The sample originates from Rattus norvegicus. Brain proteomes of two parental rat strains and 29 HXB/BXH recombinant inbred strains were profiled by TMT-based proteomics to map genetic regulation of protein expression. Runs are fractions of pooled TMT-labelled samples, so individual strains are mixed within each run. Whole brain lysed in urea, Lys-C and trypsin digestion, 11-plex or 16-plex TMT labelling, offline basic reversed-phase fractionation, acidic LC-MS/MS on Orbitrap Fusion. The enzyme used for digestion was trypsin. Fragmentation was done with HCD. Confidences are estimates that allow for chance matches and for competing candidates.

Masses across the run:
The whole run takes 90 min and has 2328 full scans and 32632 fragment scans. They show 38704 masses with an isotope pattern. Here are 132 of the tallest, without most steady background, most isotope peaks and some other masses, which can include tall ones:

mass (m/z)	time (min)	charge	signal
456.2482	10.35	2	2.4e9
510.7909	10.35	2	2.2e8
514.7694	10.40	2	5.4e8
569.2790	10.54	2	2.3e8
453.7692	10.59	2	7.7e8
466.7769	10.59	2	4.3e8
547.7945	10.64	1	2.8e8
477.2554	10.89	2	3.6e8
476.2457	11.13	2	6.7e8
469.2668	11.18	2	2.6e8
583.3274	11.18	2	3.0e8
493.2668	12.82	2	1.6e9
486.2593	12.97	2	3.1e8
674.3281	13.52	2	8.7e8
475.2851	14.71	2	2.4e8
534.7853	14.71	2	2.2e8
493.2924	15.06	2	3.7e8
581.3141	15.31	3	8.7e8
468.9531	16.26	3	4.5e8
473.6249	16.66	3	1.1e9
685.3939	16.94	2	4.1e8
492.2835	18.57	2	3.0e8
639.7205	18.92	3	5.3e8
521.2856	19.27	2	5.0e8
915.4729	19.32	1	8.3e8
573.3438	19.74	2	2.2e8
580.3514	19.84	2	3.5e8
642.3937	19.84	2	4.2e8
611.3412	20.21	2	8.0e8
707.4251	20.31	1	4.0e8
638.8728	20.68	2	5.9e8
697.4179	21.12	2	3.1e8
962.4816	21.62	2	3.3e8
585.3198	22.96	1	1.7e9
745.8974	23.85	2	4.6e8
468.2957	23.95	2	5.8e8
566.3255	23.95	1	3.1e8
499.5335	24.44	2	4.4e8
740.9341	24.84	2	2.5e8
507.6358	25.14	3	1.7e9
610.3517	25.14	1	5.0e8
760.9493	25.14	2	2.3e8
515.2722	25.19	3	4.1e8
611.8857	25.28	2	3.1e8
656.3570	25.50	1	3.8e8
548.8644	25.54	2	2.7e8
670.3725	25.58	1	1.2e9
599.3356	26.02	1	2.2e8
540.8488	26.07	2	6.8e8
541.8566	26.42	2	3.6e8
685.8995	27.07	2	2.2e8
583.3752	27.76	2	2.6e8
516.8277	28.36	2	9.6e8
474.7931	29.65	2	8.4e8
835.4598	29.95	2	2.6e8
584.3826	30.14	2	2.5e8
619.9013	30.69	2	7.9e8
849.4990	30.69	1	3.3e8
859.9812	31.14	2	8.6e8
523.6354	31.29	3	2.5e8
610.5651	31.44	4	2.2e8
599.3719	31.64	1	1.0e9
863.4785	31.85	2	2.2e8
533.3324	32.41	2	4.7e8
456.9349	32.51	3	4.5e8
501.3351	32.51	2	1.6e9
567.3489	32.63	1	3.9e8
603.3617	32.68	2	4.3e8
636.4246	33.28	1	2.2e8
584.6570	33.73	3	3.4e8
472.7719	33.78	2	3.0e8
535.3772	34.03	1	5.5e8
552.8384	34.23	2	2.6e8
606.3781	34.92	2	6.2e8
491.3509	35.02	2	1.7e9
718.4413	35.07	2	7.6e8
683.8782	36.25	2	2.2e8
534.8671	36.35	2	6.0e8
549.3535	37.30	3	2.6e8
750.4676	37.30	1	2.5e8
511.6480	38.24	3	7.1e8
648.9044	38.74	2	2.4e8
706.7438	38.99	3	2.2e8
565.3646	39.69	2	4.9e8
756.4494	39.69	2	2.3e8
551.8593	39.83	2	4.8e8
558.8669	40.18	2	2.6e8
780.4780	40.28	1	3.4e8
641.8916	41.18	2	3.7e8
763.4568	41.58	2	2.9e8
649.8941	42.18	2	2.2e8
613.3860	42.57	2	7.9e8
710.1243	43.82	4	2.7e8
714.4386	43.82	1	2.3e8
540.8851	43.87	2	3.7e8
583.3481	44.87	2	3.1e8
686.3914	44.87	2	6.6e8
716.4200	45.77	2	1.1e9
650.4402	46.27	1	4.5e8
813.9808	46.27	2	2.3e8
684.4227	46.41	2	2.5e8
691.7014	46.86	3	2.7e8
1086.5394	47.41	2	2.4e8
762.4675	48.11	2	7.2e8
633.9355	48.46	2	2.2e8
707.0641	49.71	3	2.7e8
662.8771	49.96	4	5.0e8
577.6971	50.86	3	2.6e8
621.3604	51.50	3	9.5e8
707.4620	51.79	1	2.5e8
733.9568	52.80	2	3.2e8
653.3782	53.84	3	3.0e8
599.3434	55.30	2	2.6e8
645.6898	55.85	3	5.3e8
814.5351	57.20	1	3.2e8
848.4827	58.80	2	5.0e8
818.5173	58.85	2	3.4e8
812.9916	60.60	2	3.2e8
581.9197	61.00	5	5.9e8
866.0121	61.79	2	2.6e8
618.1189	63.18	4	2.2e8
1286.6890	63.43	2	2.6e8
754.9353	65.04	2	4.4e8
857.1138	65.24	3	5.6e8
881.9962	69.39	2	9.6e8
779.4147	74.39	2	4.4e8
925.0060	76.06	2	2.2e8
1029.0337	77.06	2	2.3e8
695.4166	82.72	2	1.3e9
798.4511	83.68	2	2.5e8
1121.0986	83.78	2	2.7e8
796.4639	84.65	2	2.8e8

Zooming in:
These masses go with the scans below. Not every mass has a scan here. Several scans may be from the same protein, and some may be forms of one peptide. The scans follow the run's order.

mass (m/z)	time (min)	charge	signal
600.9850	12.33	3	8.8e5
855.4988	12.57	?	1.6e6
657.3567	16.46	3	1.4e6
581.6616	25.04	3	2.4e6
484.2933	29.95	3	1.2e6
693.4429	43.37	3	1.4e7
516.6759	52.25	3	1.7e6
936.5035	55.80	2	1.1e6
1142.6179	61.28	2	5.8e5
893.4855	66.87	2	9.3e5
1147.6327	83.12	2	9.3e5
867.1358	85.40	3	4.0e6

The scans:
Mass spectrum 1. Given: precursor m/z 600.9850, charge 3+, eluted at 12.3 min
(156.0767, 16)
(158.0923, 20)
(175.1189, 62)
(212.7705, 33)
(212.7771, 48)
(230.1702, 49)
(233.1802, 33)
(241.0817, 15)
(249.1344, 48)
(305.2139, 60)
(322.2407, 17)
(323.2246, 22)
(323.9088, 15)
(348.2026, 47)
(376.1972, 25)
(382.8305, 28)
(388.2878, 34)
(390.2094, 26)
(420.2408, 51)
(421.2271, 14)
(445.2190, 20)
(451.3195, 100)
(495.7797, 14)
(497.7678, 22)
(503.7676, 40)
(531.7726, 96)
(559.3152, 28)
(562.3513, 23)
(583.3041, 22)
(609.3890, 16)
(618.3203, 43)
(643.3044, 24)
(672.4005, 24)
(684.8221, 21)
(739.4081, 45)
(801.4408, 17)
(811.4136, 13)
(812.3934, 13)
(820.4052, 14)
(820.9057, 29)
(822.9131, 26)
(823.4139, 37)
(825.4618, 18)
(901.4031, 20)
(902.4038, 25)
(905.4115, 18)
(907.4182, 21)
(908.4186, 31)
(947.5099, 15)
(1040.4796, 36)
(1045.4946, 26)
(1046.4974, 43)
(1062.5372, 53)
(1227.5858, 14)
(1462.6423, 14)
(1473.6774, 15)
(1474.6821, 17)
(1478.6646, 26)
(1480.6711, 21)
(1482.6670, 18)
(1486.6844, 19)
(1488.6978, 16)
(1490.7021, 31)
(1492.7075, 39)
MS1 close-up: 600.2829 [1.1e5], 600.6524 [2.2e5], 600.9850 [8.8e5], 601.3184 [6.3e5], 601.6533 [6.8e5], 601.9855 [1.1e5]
Candidate: (+304.21)-DRIEEDC(+57.02)QK(+304.21)
Chance of being right: 0.99
Source protein: Myeloid differentiation primary response protein MyD88 (Myd88, Q6Y1S1)
Explained peaks:
451.32 → y1
739.41 → y3
420.24 → b1
947.51 → b5
1062.54 → b6
531.77 → b6²⁺
562.35 → y2-NH3
559.32 → b2-NH3
672.40 → b3-NH3
801.44 → b4-NH3
305.21 → whole tag

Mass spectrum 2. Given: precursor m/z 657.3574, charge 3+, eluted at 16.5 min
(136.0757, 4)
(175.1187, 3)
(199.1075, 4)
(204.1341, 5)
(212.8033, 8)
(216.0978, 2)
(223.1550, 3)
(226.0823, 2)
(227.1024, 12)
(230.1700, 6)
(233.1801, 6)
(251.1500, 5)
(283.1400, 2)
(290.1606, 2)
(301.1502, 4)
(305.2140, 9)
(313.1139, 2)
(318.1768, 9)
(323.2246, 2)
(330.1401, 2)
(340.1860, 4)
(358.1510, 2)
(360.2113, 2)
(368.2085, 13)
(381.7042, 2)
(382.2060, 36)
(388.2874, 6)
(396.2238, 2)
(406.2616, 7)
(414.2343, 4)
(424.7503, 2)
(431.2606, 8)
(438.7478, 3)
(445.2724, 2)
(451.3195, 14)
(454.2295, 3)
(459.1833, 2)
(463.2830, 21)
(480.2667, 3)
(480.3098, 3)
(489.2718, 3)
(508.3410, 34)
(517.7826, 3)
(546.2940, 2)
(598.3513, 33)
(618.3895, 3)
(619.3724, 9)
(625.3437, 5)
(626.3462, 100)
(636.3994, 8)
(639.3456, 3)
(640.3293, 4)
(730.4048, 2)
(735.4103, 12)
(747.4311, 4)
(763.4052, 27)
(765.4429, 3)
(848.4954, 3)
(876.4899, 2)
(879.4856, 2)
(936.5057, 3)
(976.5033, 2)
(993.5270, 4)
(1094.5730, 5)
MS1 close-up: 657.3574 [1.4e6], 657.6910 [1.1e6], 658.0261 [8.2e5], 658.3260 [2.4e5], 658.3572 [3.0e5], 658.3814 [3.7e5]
Candidate: (+304.21)-TGYHITGGNEQGK(+304.21)
Chance of being right: 0.99
Source protein: Protocadherin Fat 2 (Fat2, O88277)
Explained peaks:
451.32 → y1
508.34 → y2
636.40 → y3
765.44 → y4
879.49 → y5
936.51 → y6
993.53 → y7
1094.57 → y8
406.26 → b1
463.28 → b2
626.35 → b3
763.41 → b4
382.21 → b4²⁺
876.49 → b5
438.75 → b5²⁺
489.27 → b6²⁺
517.78 → b7²⁺
546.29 → b8²⁺
618.39 → y3-H2O
619.37 → y3-NH3
747.43 → y4-H2O
976.50 → y7-NH3
445.27 → b2-H2O
480.27 → b6-H2O²⁺
598.35 → a3
735.41 → a4
848.50 → a5
216.10 → TGG internal
223.16 → HI-CO internal
251.15 → HI internal
330.14 → TGGN internal
358.15 → GYH internal
136.08 → immonium Y
305.21 → whole tag

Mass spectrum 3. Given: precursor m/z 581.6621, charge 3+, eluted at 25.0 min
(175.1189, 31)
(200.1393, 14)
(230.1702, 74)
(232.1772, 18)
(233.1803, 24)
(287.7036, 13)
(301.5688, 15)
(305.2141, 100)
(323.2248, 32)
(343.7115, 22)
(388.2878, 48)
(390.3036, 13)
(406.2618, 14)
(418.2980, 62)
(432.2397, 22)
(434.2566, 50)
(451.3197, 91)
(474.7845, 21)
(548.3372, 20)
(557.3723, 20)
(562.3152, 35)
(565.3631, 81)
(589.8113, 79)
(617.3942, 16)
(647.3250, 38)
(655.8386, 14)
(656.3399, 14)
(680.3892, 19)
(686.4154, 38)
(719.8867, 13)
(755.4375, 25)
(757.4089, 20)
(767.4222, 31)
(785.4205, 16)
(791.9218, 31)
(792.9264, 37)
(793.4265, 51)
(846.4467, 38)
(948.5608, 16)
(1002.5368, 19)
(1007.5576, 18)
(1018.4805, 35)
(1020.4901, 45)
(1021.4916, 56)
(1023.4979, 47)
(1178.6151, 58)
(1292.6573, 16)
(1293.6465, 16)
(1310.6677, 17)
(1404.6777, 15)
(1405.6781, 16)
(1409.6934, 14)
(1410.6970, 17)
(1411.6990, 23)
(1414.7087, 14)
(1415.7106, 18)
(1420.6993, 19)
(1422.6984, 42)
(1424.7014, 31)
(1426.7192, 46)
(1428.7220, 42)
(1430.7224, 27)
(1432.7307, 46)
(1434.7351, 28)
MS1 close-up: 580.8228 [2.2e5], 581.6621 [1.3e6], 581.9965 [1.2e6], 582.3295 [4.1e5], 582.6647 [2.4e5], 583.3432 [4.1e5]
Candidate: (+304.21)-IREC(+57.02)ISDNK(+304.21)
Chance of being right: 0.99
Source protein: Microtubule-actin cross-linking factor 1 (Macf1, D3ZHV2)
Explained peaks:
451.32 → y1
565.36 → y2
680.39 → y3
767.42 → y4
418.30 → b1
287.70 → b2²⁺
432.24 → b4²⁺
1178.62 → b7
589.81 → b7²⁺
1292.66 → b8
548.34 → y2-NH3
557.37 → b2-NH3
686.42 → b3-NH3
343.71 → b3-NH3²⁺
846.45 → b4-NH3
390.30 → a1
305.21 → whole tag

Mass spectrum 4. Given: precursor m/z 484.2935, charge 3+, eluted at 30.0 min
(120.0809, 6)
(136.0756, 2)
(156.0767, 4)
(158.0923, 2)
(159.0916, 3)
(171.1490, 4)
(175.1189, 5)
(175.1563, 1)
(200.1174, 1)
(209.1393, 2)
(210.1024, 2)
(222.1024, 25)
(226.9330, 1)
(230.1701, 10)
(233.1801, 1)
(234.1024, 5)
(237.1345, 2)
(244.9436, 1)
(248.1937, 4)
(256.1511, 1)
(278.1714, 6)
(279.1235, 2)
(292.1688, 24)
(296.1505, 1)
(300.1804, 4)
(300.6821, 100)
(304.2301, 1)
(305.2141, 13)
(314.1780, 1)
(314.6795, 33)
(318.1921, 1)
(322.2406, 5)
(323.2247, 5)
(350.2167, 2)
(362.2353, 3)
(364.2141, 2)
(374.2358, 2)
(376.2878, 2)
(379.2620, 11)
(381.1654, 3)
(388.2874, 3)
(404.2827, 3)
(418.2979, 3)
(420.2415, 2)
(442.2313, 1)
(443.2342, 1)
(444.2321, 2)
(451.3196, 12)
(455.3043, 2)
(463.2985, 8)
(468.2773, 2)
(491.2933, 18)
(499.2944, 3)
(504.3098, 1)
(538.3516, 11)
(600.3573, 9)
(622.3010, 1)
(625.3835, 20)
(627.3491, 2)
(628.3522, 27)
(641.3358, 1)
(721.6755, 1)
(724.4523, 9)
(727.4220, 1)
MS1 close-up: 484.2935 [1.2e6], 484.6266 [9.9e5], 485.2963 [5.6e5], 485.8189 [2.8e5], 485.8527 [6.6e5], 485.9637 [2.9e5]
Candidate: (+304.21)-WHVVSSK(+304.21)
Chance of being right: 0.99
Source protein: Microtubule-actin cross-linking factor 1 (Macf1, D3ZHV2)
Explained peaks:
451.32 → y1
538.35 → y2
625.38 → y3
724.45 → y4
491.29 → b1
628.35 → b2
314.68 → b2²⁺
727.42 → b3
364.21 → b3²⁺
463.30 → a1
600.36 → a2
159.09 → immonium W
305.21 → whole tag

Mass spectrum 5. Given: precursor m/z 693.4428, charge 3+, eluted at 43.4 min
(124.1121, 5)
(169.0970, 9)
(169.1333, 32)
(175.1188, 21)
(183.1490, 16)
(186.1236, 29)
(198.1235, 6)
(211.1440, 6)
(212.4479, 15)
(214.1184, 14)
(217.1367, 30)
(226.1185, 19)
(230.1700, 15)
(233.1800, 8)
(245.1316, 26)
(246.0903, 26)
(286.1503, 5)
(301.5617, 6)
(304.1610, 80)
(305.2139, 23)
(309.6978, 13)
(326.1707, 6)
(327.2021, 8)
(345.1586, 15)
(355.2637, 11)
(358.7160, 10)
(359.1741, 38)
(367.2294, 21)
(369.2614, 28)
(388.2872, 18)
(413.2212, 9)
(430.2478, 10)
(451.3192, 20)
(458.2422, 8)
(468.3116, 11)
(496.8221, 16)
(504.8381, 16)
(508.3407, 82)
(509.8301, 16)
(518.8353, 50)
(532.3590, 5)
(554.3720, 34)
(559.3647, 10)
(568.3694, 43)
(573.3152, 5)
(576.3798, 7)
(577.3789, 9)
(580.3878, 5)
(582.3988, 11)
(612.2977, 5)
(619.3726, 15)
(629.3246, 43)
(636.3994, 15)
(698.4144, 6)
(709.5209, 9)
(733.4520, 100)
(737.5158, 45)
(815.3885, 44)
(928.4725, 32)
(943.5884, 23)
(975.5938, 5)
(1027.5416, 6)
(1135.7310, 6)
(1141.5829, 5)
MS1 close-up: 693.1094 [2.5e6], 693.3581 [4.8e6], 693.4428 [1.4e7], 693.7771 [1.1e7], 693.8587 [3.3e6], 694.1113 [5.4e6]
Candidate: (+304.21)-K(+304.21)PTTVPLPQGK(+304.21)
Chance of being right: 0.99
Source protein: SEC63 homolog, protein translocation regulator (Sec63, A0A8I5ZYJ9)
Explained peaks:
451.32 → y1
508.34 → y2
636.40 → y3
733.45 → y4
367.23 → y4²⁺
943.59 → y6
737.52 → b1
369.26 → b1²⁺
468.31 → b3²⁺
518.84 → b4²⁺
1135.73 → b5
568.37 → b5²⁺
619.37 → y3-NH3
358.72 → y4-NH3²⁺
509.83 → b4-H2O²⁺
559.36 → b5-H2O²⁺
709.52 → a1
305.21 → whole tag

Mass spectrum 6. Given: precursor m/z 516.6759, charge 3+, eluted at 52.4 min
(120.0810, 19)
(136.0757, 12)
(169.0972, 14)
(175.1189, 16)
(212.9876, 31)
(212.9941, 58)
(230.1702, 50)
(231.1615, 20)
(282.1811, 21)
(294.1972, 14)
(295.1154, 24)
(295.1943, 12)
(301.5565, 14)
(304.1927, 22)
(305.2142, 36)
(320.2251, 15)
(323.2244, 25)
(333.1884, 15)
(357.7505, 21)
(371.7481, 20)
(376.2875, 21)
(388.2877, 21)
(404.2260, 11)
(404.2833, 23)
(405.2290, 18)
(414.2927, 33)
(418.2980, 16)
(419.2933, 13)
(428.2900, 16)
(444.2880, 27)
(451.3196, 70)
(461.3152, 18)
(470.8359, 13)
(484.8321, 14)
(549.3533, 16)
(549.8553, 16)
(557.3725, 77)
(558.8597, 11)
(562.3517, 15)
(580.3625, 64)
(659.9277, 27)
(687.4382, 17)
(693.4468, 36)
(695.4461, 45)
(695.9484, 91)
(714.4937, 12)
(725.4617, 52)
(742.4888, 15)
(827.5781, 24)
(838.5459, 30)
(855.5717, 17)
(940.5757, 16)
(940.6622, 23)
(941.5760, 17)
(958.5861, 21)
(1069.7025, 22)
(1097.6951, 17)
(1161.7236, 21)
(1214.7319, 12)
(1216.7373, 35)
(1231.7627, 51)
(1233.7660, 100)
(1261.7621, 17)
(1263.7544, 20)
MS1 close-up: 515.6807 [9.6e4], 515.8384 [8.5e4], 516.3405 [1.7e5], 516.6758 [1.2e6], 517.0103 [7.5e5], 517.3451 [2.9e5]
Candidate: (+304.21)-RLPALLEK(+304.21)
Chance of being right: 0.99
Source protein: Inositol 1,4,5-trisphosphate-gated calcium channel ITPR1 (Itpr1, P29994) (or a close relative)
Explained peaks:
451.32 → y1
580.36 → y2
693.45 → y3
461.32 → b1
231.16 → b1²⁺
742.49 → b4
371.75 → b4²⁺
855.57 → b5
428.29 → b5²⁺
484.83 → b6²⁺
1097.70 → b7
549.35 → b7²⁺
562.35 → y2-H2O
1069.70 → y7-H2O
557.37 → b2-NH3
725.46 → b4-NH3
838.55 → b5-NH3
714.49 → a4
827.58 → a5
282.18 → LPA internal
305.21 → whole tag
549.86 → b7²⁺+i

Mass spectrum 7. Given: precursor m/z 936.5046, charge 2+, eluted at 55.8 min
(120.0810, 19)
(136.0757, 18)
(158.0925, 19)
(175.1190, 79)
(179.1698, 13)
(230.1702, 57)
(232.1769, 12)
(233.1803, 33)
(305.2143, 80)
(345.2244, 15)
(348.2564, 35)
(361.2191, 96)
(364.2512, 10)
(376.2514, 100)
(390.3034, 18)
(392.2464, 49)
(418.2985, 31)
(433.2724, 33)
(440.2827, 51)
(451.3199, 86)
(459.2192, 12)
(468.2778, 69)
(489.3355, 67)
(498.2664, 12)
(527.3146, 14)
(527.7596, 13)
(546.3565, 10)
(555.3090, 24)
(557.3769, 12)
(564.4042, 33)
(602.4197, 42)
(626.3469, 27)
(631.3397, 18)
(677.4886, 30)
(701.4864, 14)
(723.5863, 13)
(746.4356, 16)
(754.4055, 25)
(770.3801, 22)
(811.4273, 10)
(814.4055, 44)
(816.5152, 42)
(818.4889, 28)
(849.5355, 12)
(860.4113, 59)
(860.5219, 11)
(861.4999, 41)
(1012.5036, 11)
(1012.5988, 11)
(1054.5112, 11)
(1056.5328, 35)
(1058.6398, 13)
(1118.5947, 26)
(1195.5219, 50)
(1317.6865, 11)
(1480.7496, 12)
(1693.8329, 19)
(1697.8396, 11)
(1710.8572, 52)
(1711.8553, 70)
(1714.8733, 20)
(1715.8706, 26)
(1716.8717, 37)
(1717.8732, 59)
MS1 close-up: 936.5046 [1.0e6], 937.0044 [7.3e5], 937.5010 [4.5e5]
Candidate: (+304.21)-SYAQGNEFNLVAVR
Chance of being right: 0.99
Source protein: Protocadherin Fat 2 (Fat2, O88277)
Explained peaks:
175.12 → y1
345.22 → y3
557.38 → y5
818.49 → y7
1118.59 → y10
1317.69 → y12
1480.75 → y13
392.25 → b1
555.31 → b2
626.35 → b3
754.41 → b4
811.43 → b5
1054.51 → b7
158.09 → y1-NH3
364.25 → a1
527.31 → a2
120.08 → immonium F
136.08 → immonium Y
305.21 → whole tag

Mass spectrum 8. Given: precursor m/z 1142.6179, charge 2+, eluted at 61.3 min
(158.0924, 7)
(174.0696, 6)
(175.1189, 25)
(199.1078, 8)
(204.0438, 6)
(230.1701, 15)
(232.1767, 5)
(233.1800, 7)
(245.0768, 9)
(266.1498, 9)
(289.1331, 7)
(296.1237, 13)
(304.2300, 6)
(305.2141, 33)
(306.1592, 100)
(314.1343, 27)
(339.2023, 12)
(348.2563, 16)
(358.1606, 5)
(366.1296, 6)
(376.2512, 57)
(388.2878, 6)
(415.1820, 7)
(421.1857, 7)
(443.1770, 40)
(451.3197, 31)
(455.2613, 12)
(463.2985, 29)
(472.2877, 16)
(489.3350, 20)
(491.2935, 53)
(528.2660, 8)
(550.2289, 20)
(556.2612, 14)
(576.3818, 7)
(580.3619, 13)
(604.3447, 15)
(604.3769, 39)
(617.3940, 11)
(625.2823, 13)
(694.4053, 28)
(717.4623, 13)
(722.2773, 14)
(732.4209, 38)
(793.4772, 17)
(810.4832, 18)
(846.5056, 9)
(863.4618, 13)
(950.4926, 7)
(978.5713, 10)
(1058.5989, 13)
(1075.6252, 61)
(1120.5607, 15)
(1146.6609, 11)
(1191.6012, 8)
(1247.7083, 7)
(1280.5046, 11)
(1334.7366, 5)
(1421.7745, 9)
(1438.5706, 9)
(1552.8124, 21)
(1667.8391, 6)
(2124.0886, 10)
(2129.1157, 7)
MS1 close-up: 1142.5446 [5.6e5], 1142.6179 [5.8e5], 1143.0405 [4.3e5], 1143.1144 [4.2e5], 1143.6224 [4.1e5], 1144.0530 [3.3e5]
Candidate: (+304.21)-ALQDMSSTAPPAPLQPSIR
Chance of being right: 0.99
Source protein: Phosphatidylinositol 3,4,5-trisphosphate 5-phosphatase 2 (Inppl1, Q9WVR3)
Explained peaks:
175.12 → y1
472.29 → y4
810.48 → y7
978.57 → y9
1075.63 → y10
1146.66 → y11
1247.71 → y12
1334.74 → y13
1421.77 → y14
1552.81 → y15
1667.84 → y16
376.25 → b1
489.34 → b2
617.39 → b3
732.42 → b4
863.46 → b5
950.49 → b6
158.09 → y1-NH3
455.26 → y4-NH3
1058.60 → y10-NH3
1120.56 → b8-H2O
1191.60 → b9-H2O
348.26 → a1
266.15 → APP internal
339.20 → PLQ internal
604.34 → PPAPLQ internal
305.21 → whole tag
Likely interfering peptide: (+304.21)-WLLEGTPSSASEGDEDMR (2+), giving y2 306.16, y3 421.19, y4 550.23, b2 604.38, b3 717.46, y6 722.28, b4 846.51, y12 1280.50, y14 1438.57

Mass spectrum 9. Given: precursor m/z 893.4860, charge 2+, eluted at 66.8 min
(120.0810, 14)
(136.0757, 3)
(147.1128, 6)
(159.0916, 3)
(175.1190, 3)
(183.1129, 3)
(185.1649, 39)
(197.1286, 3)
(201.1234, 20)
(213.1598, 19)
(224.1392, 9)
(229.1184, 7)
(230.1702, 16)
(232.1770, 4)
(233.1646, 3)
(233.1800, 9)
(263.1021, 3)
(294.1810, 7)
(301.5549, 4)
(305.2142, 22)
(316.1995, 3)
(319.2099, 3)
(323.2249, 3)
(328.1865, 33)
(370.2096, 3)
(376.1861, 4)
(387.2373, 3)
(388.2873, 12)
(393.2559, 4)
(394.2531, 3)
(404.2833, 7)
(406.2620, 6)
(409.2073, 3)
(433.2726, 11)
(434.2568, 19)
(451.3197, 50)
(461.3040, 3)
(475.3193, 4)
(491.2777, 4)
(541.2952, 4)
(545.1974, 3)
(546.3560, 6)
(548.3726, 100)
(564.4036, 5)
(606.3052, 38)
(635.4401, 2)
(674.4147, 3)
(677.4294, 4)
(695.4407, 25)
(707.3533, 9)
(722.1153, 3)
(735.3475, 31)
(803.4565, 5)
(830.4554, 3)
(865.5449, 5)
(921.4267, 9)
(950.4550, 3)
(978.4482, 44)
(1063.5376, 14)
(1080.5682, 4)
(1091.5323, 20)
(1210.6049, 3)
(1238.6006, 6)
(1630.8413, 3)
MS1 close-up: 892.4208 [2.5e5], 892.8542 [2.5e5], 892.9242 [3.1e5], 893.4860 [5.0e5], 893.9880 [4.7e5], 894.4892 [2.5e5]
Candidate: (+304.21)-EGDEWGIFPK(+304.21)
Chance of being right: 0.99
Source protein: Peptidyl-prolyl cis-trans isomerase D (Ppid, Q6DGG0)
Explained peaks:
451.32 → y1
548.37 → y2
695.44 → y3
865.54 → y5
433.27 → y5²⁺
434.26 → b1
491.28 → b2
606.31 → b3
735.35 → b4
921.43 → b5
978.45 → b6
1091.53 → b7
1238.60 → b8
677.43 → y3-H2O
406.26 → a1
707.35 → a4
950.46 → a6
1063.54 → a7
1210.60 → a8
120.08 → immonium F
159.09 → immonium W
305.21 → whole tag

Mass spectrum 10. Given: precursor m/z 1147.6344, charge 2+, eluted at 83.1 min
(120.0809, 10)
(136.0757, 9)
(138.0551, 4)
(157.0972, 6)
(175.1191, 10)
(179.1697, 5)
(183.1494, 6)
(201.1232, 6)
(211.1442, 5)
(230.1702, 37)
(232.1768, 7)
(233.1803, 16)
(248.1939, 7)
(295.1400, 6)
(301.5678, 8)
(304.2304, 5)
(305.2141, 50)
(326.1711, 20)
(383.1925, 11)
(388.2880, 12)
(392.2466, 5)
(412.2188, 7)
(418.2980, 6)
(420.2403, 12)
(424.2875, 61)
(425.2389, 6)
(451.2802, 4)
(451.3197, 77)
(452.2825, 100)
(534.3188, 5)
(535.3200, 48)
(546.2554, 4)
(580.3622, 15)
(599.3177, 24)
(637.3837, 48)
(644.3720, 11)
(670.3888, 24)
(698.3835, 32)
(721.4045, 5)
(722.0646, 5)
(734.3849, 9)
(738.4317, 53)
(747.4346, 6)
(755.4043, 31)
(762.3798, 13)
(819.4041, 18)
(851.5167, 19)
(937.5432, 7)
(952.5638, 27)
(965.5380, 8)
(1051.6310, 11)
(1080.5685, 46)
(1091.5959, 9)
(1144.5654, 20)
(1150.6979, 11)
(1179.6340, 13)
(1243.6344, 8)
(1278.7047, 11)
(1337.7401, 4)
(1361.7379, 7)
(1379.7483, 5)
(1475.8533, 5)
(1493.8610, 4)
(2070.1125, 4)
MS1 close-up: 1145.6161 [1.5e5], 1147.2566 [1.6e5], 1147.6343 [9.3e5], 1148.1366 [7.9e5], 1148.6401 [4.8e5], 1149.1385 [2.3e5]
Candidate: (+304.21)-FM(+15.99)YGPLDVVTLTGEK(+304.21)
Chance of being right: 0.99
Source protein: Membrane-associated phosphatidylinositol transfer protein 1 (Pitpnm1, Q5U2N3)
Explained peaks:
451.32 → y1
580.36 → y2
637.38 → y3
738.43 → y4
851.52 → y5
952.56 → y6
1051.63 → y7
1150.70 → y8
1475.85 → y11
452.28 → b1
599.32 → b2
762.38 → b3
819.40 → b4
1144.57 → b7
1243.63 → b8
721.40 → y4-NH3
535.32 → b2-CH4SO
698.38 → b3-CH4SO
755.40 → b4-CH4SO
965.54 → b6-CH4SO
1080.57 → b7-CH4SO
1179.63 → b8-CH4SO
1278.70 → b9-CH4SO
1379.75 → b10-CH4SO
424.29 → a1
734.38 → a3
183.15 → PL-CO internal
201.12 → VT internal
211.14 → PL internal
326.17 → PLD internal
383.19 → GPLD internal
425.24 → PLDV internal
120.08 → immonium F
136.08 → immonium Y
305.21 → whole tag

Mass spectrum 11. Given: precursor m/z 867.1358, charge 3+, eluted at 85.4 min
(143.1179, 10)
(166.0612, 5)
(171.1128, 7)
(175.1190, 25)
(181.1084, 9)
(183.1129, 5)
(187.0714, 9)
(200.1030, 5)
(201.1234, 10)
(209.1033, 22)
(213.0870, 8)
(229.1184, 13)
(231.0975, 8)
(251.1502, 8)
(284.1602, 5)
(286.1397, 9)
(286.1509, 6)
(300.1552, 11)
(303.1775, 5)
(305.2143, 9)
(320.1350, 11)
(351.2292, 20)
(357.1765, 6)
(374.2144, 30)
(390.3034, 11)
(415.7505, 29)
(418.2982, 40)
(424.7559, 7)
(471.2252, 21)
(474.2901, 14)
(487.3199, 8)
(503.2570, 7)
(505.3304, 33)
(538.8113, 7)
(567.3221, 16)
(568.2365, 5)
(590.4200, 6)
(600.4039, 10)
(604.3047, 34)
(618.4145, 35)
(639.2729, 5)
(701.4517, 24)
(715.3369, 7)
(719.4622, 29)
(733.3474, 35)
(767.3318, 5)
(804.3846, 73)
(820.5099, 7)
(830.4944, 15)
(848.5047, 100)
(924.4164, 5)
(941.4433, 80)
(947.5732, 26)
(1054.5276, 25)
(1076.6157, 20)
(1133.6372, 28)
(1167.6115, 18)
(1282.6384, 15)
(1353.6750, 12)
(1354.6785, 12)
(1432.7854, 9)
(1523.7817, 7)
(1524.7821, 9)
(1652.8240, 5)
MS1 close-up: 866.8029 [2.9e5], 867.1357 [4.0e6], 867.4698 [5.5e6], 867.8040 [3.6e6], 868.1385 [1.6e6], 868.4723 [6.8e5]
Candidate: (+304.21)-LSLTEVEGLADLIHAETEAQR
Chance of being right: 0.99
Source protein: 5-taurinomethyluridine-[tRNA] synthase subunit GTPB3, mitochondrial (Gtpbp3, Q5PQQ1)
Explained peaks:
175.12 → y1
303.18 → y2
374.21 → y3
503.26 → y4
604.30 → y5
733.35 → y6
804.38 → y7
941.44 → y8
471.23 → y8²⁺
1054.53 → y9
1167.61 → y10
1282.64 → y11
1353.68 → y12
1523.78 → y14
1652.82 → y15
418.30 → b1
505.33 → b2
618.41 → b3
719.46 → b4
848.50 → b5
947.57 → b6
1076.62 → b7
1133.64 → b8
1432.79 → b11
286.15 → y2-NH3
715.34 → y6-H2O
924.42 → y8-NH3
487.32 → b2-H2O
600.40 → b3-H2O
701.45 → b4-H2O
830.49 → b5-H2O
390.30 → a1
590.42 → a3
820.51 → a5
143.12 → GL-CO internal
171.11 → GL internal
181.11 → HA-CO internal
183.11 → SL-H2O internal
187.07 → EG internal
200.10 → AQ internal
201.12 → SL internal
209.10 → HA internal
213.09 → TE-H2O internal
229.12 → EV internal
231.10 → TE internal
251.15 → IH internal
286.14 → VEG internal
300.16 → EGL internal
357.18 → GLAD internal
305.21 → whole tag
1354.68 → y12+i
1524.78 → y14+i

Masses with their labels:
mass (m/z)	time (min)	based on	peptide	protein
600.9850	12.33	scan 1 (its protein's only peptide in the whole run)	(+304.21)-DRIEEDC(+57.02)QK(+304.21)	Myd88 (rests on one peptide)
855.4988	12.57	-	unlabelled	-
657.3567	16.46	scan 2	(+304.21)-TGYHITGGNEQGK(+304.21)	Fat2
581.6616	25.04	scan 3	(+304.21)-IREC(+57.02)ISDNK(+304.21)	Macf1
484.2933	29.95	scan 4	(+304.21)-WHVVSSK(+304.21)	Macf1
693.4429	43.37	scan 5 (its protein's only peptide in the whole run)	(+304.21)-K(+304.21)PTTVPLPQGK(+304.21)	Sec63 (rests on one peptide)
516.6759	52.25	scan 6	(+304.21)-RLPALLEK(+304.21)	Itpr1 (or a close relative)
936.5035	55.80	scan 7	(+304.21)-SYAQGNEFNLVAVR	Fat2
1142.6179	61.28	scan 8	(+304.21)-ALQDMSSTAPPAPLQPSIR	Inppl1
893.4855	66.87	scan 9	(+304.21)-EGDEWGIFPK(+304.21)	Ppid
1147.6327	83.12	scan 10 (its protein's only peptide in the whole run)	(+304.21)-FM(+15.99)YGPLDVVTLTGEK(+304.21)	Pitpnm1 (rests on one peptide)
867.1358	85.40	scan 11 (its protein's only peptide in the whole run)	(+304.21)-LSLTEVEGLADLIHAETEAQR	Gtpbp3 (rests on one peptide)

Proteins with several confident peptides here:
- Scans 2 and 7: 2 peptides of Protocadherin Fat 2 (Fat2, O88277). These scans cover residues 305-318 and 3253-3265 of its 4351 residues.
- Scans 3 and 4: 2 peptides of Microtubule-actin cross-linking factor 1 (Macf1, D3ZHV2). These scans cover residues 3969-3977 and 4465-4471 of its 5430 residues.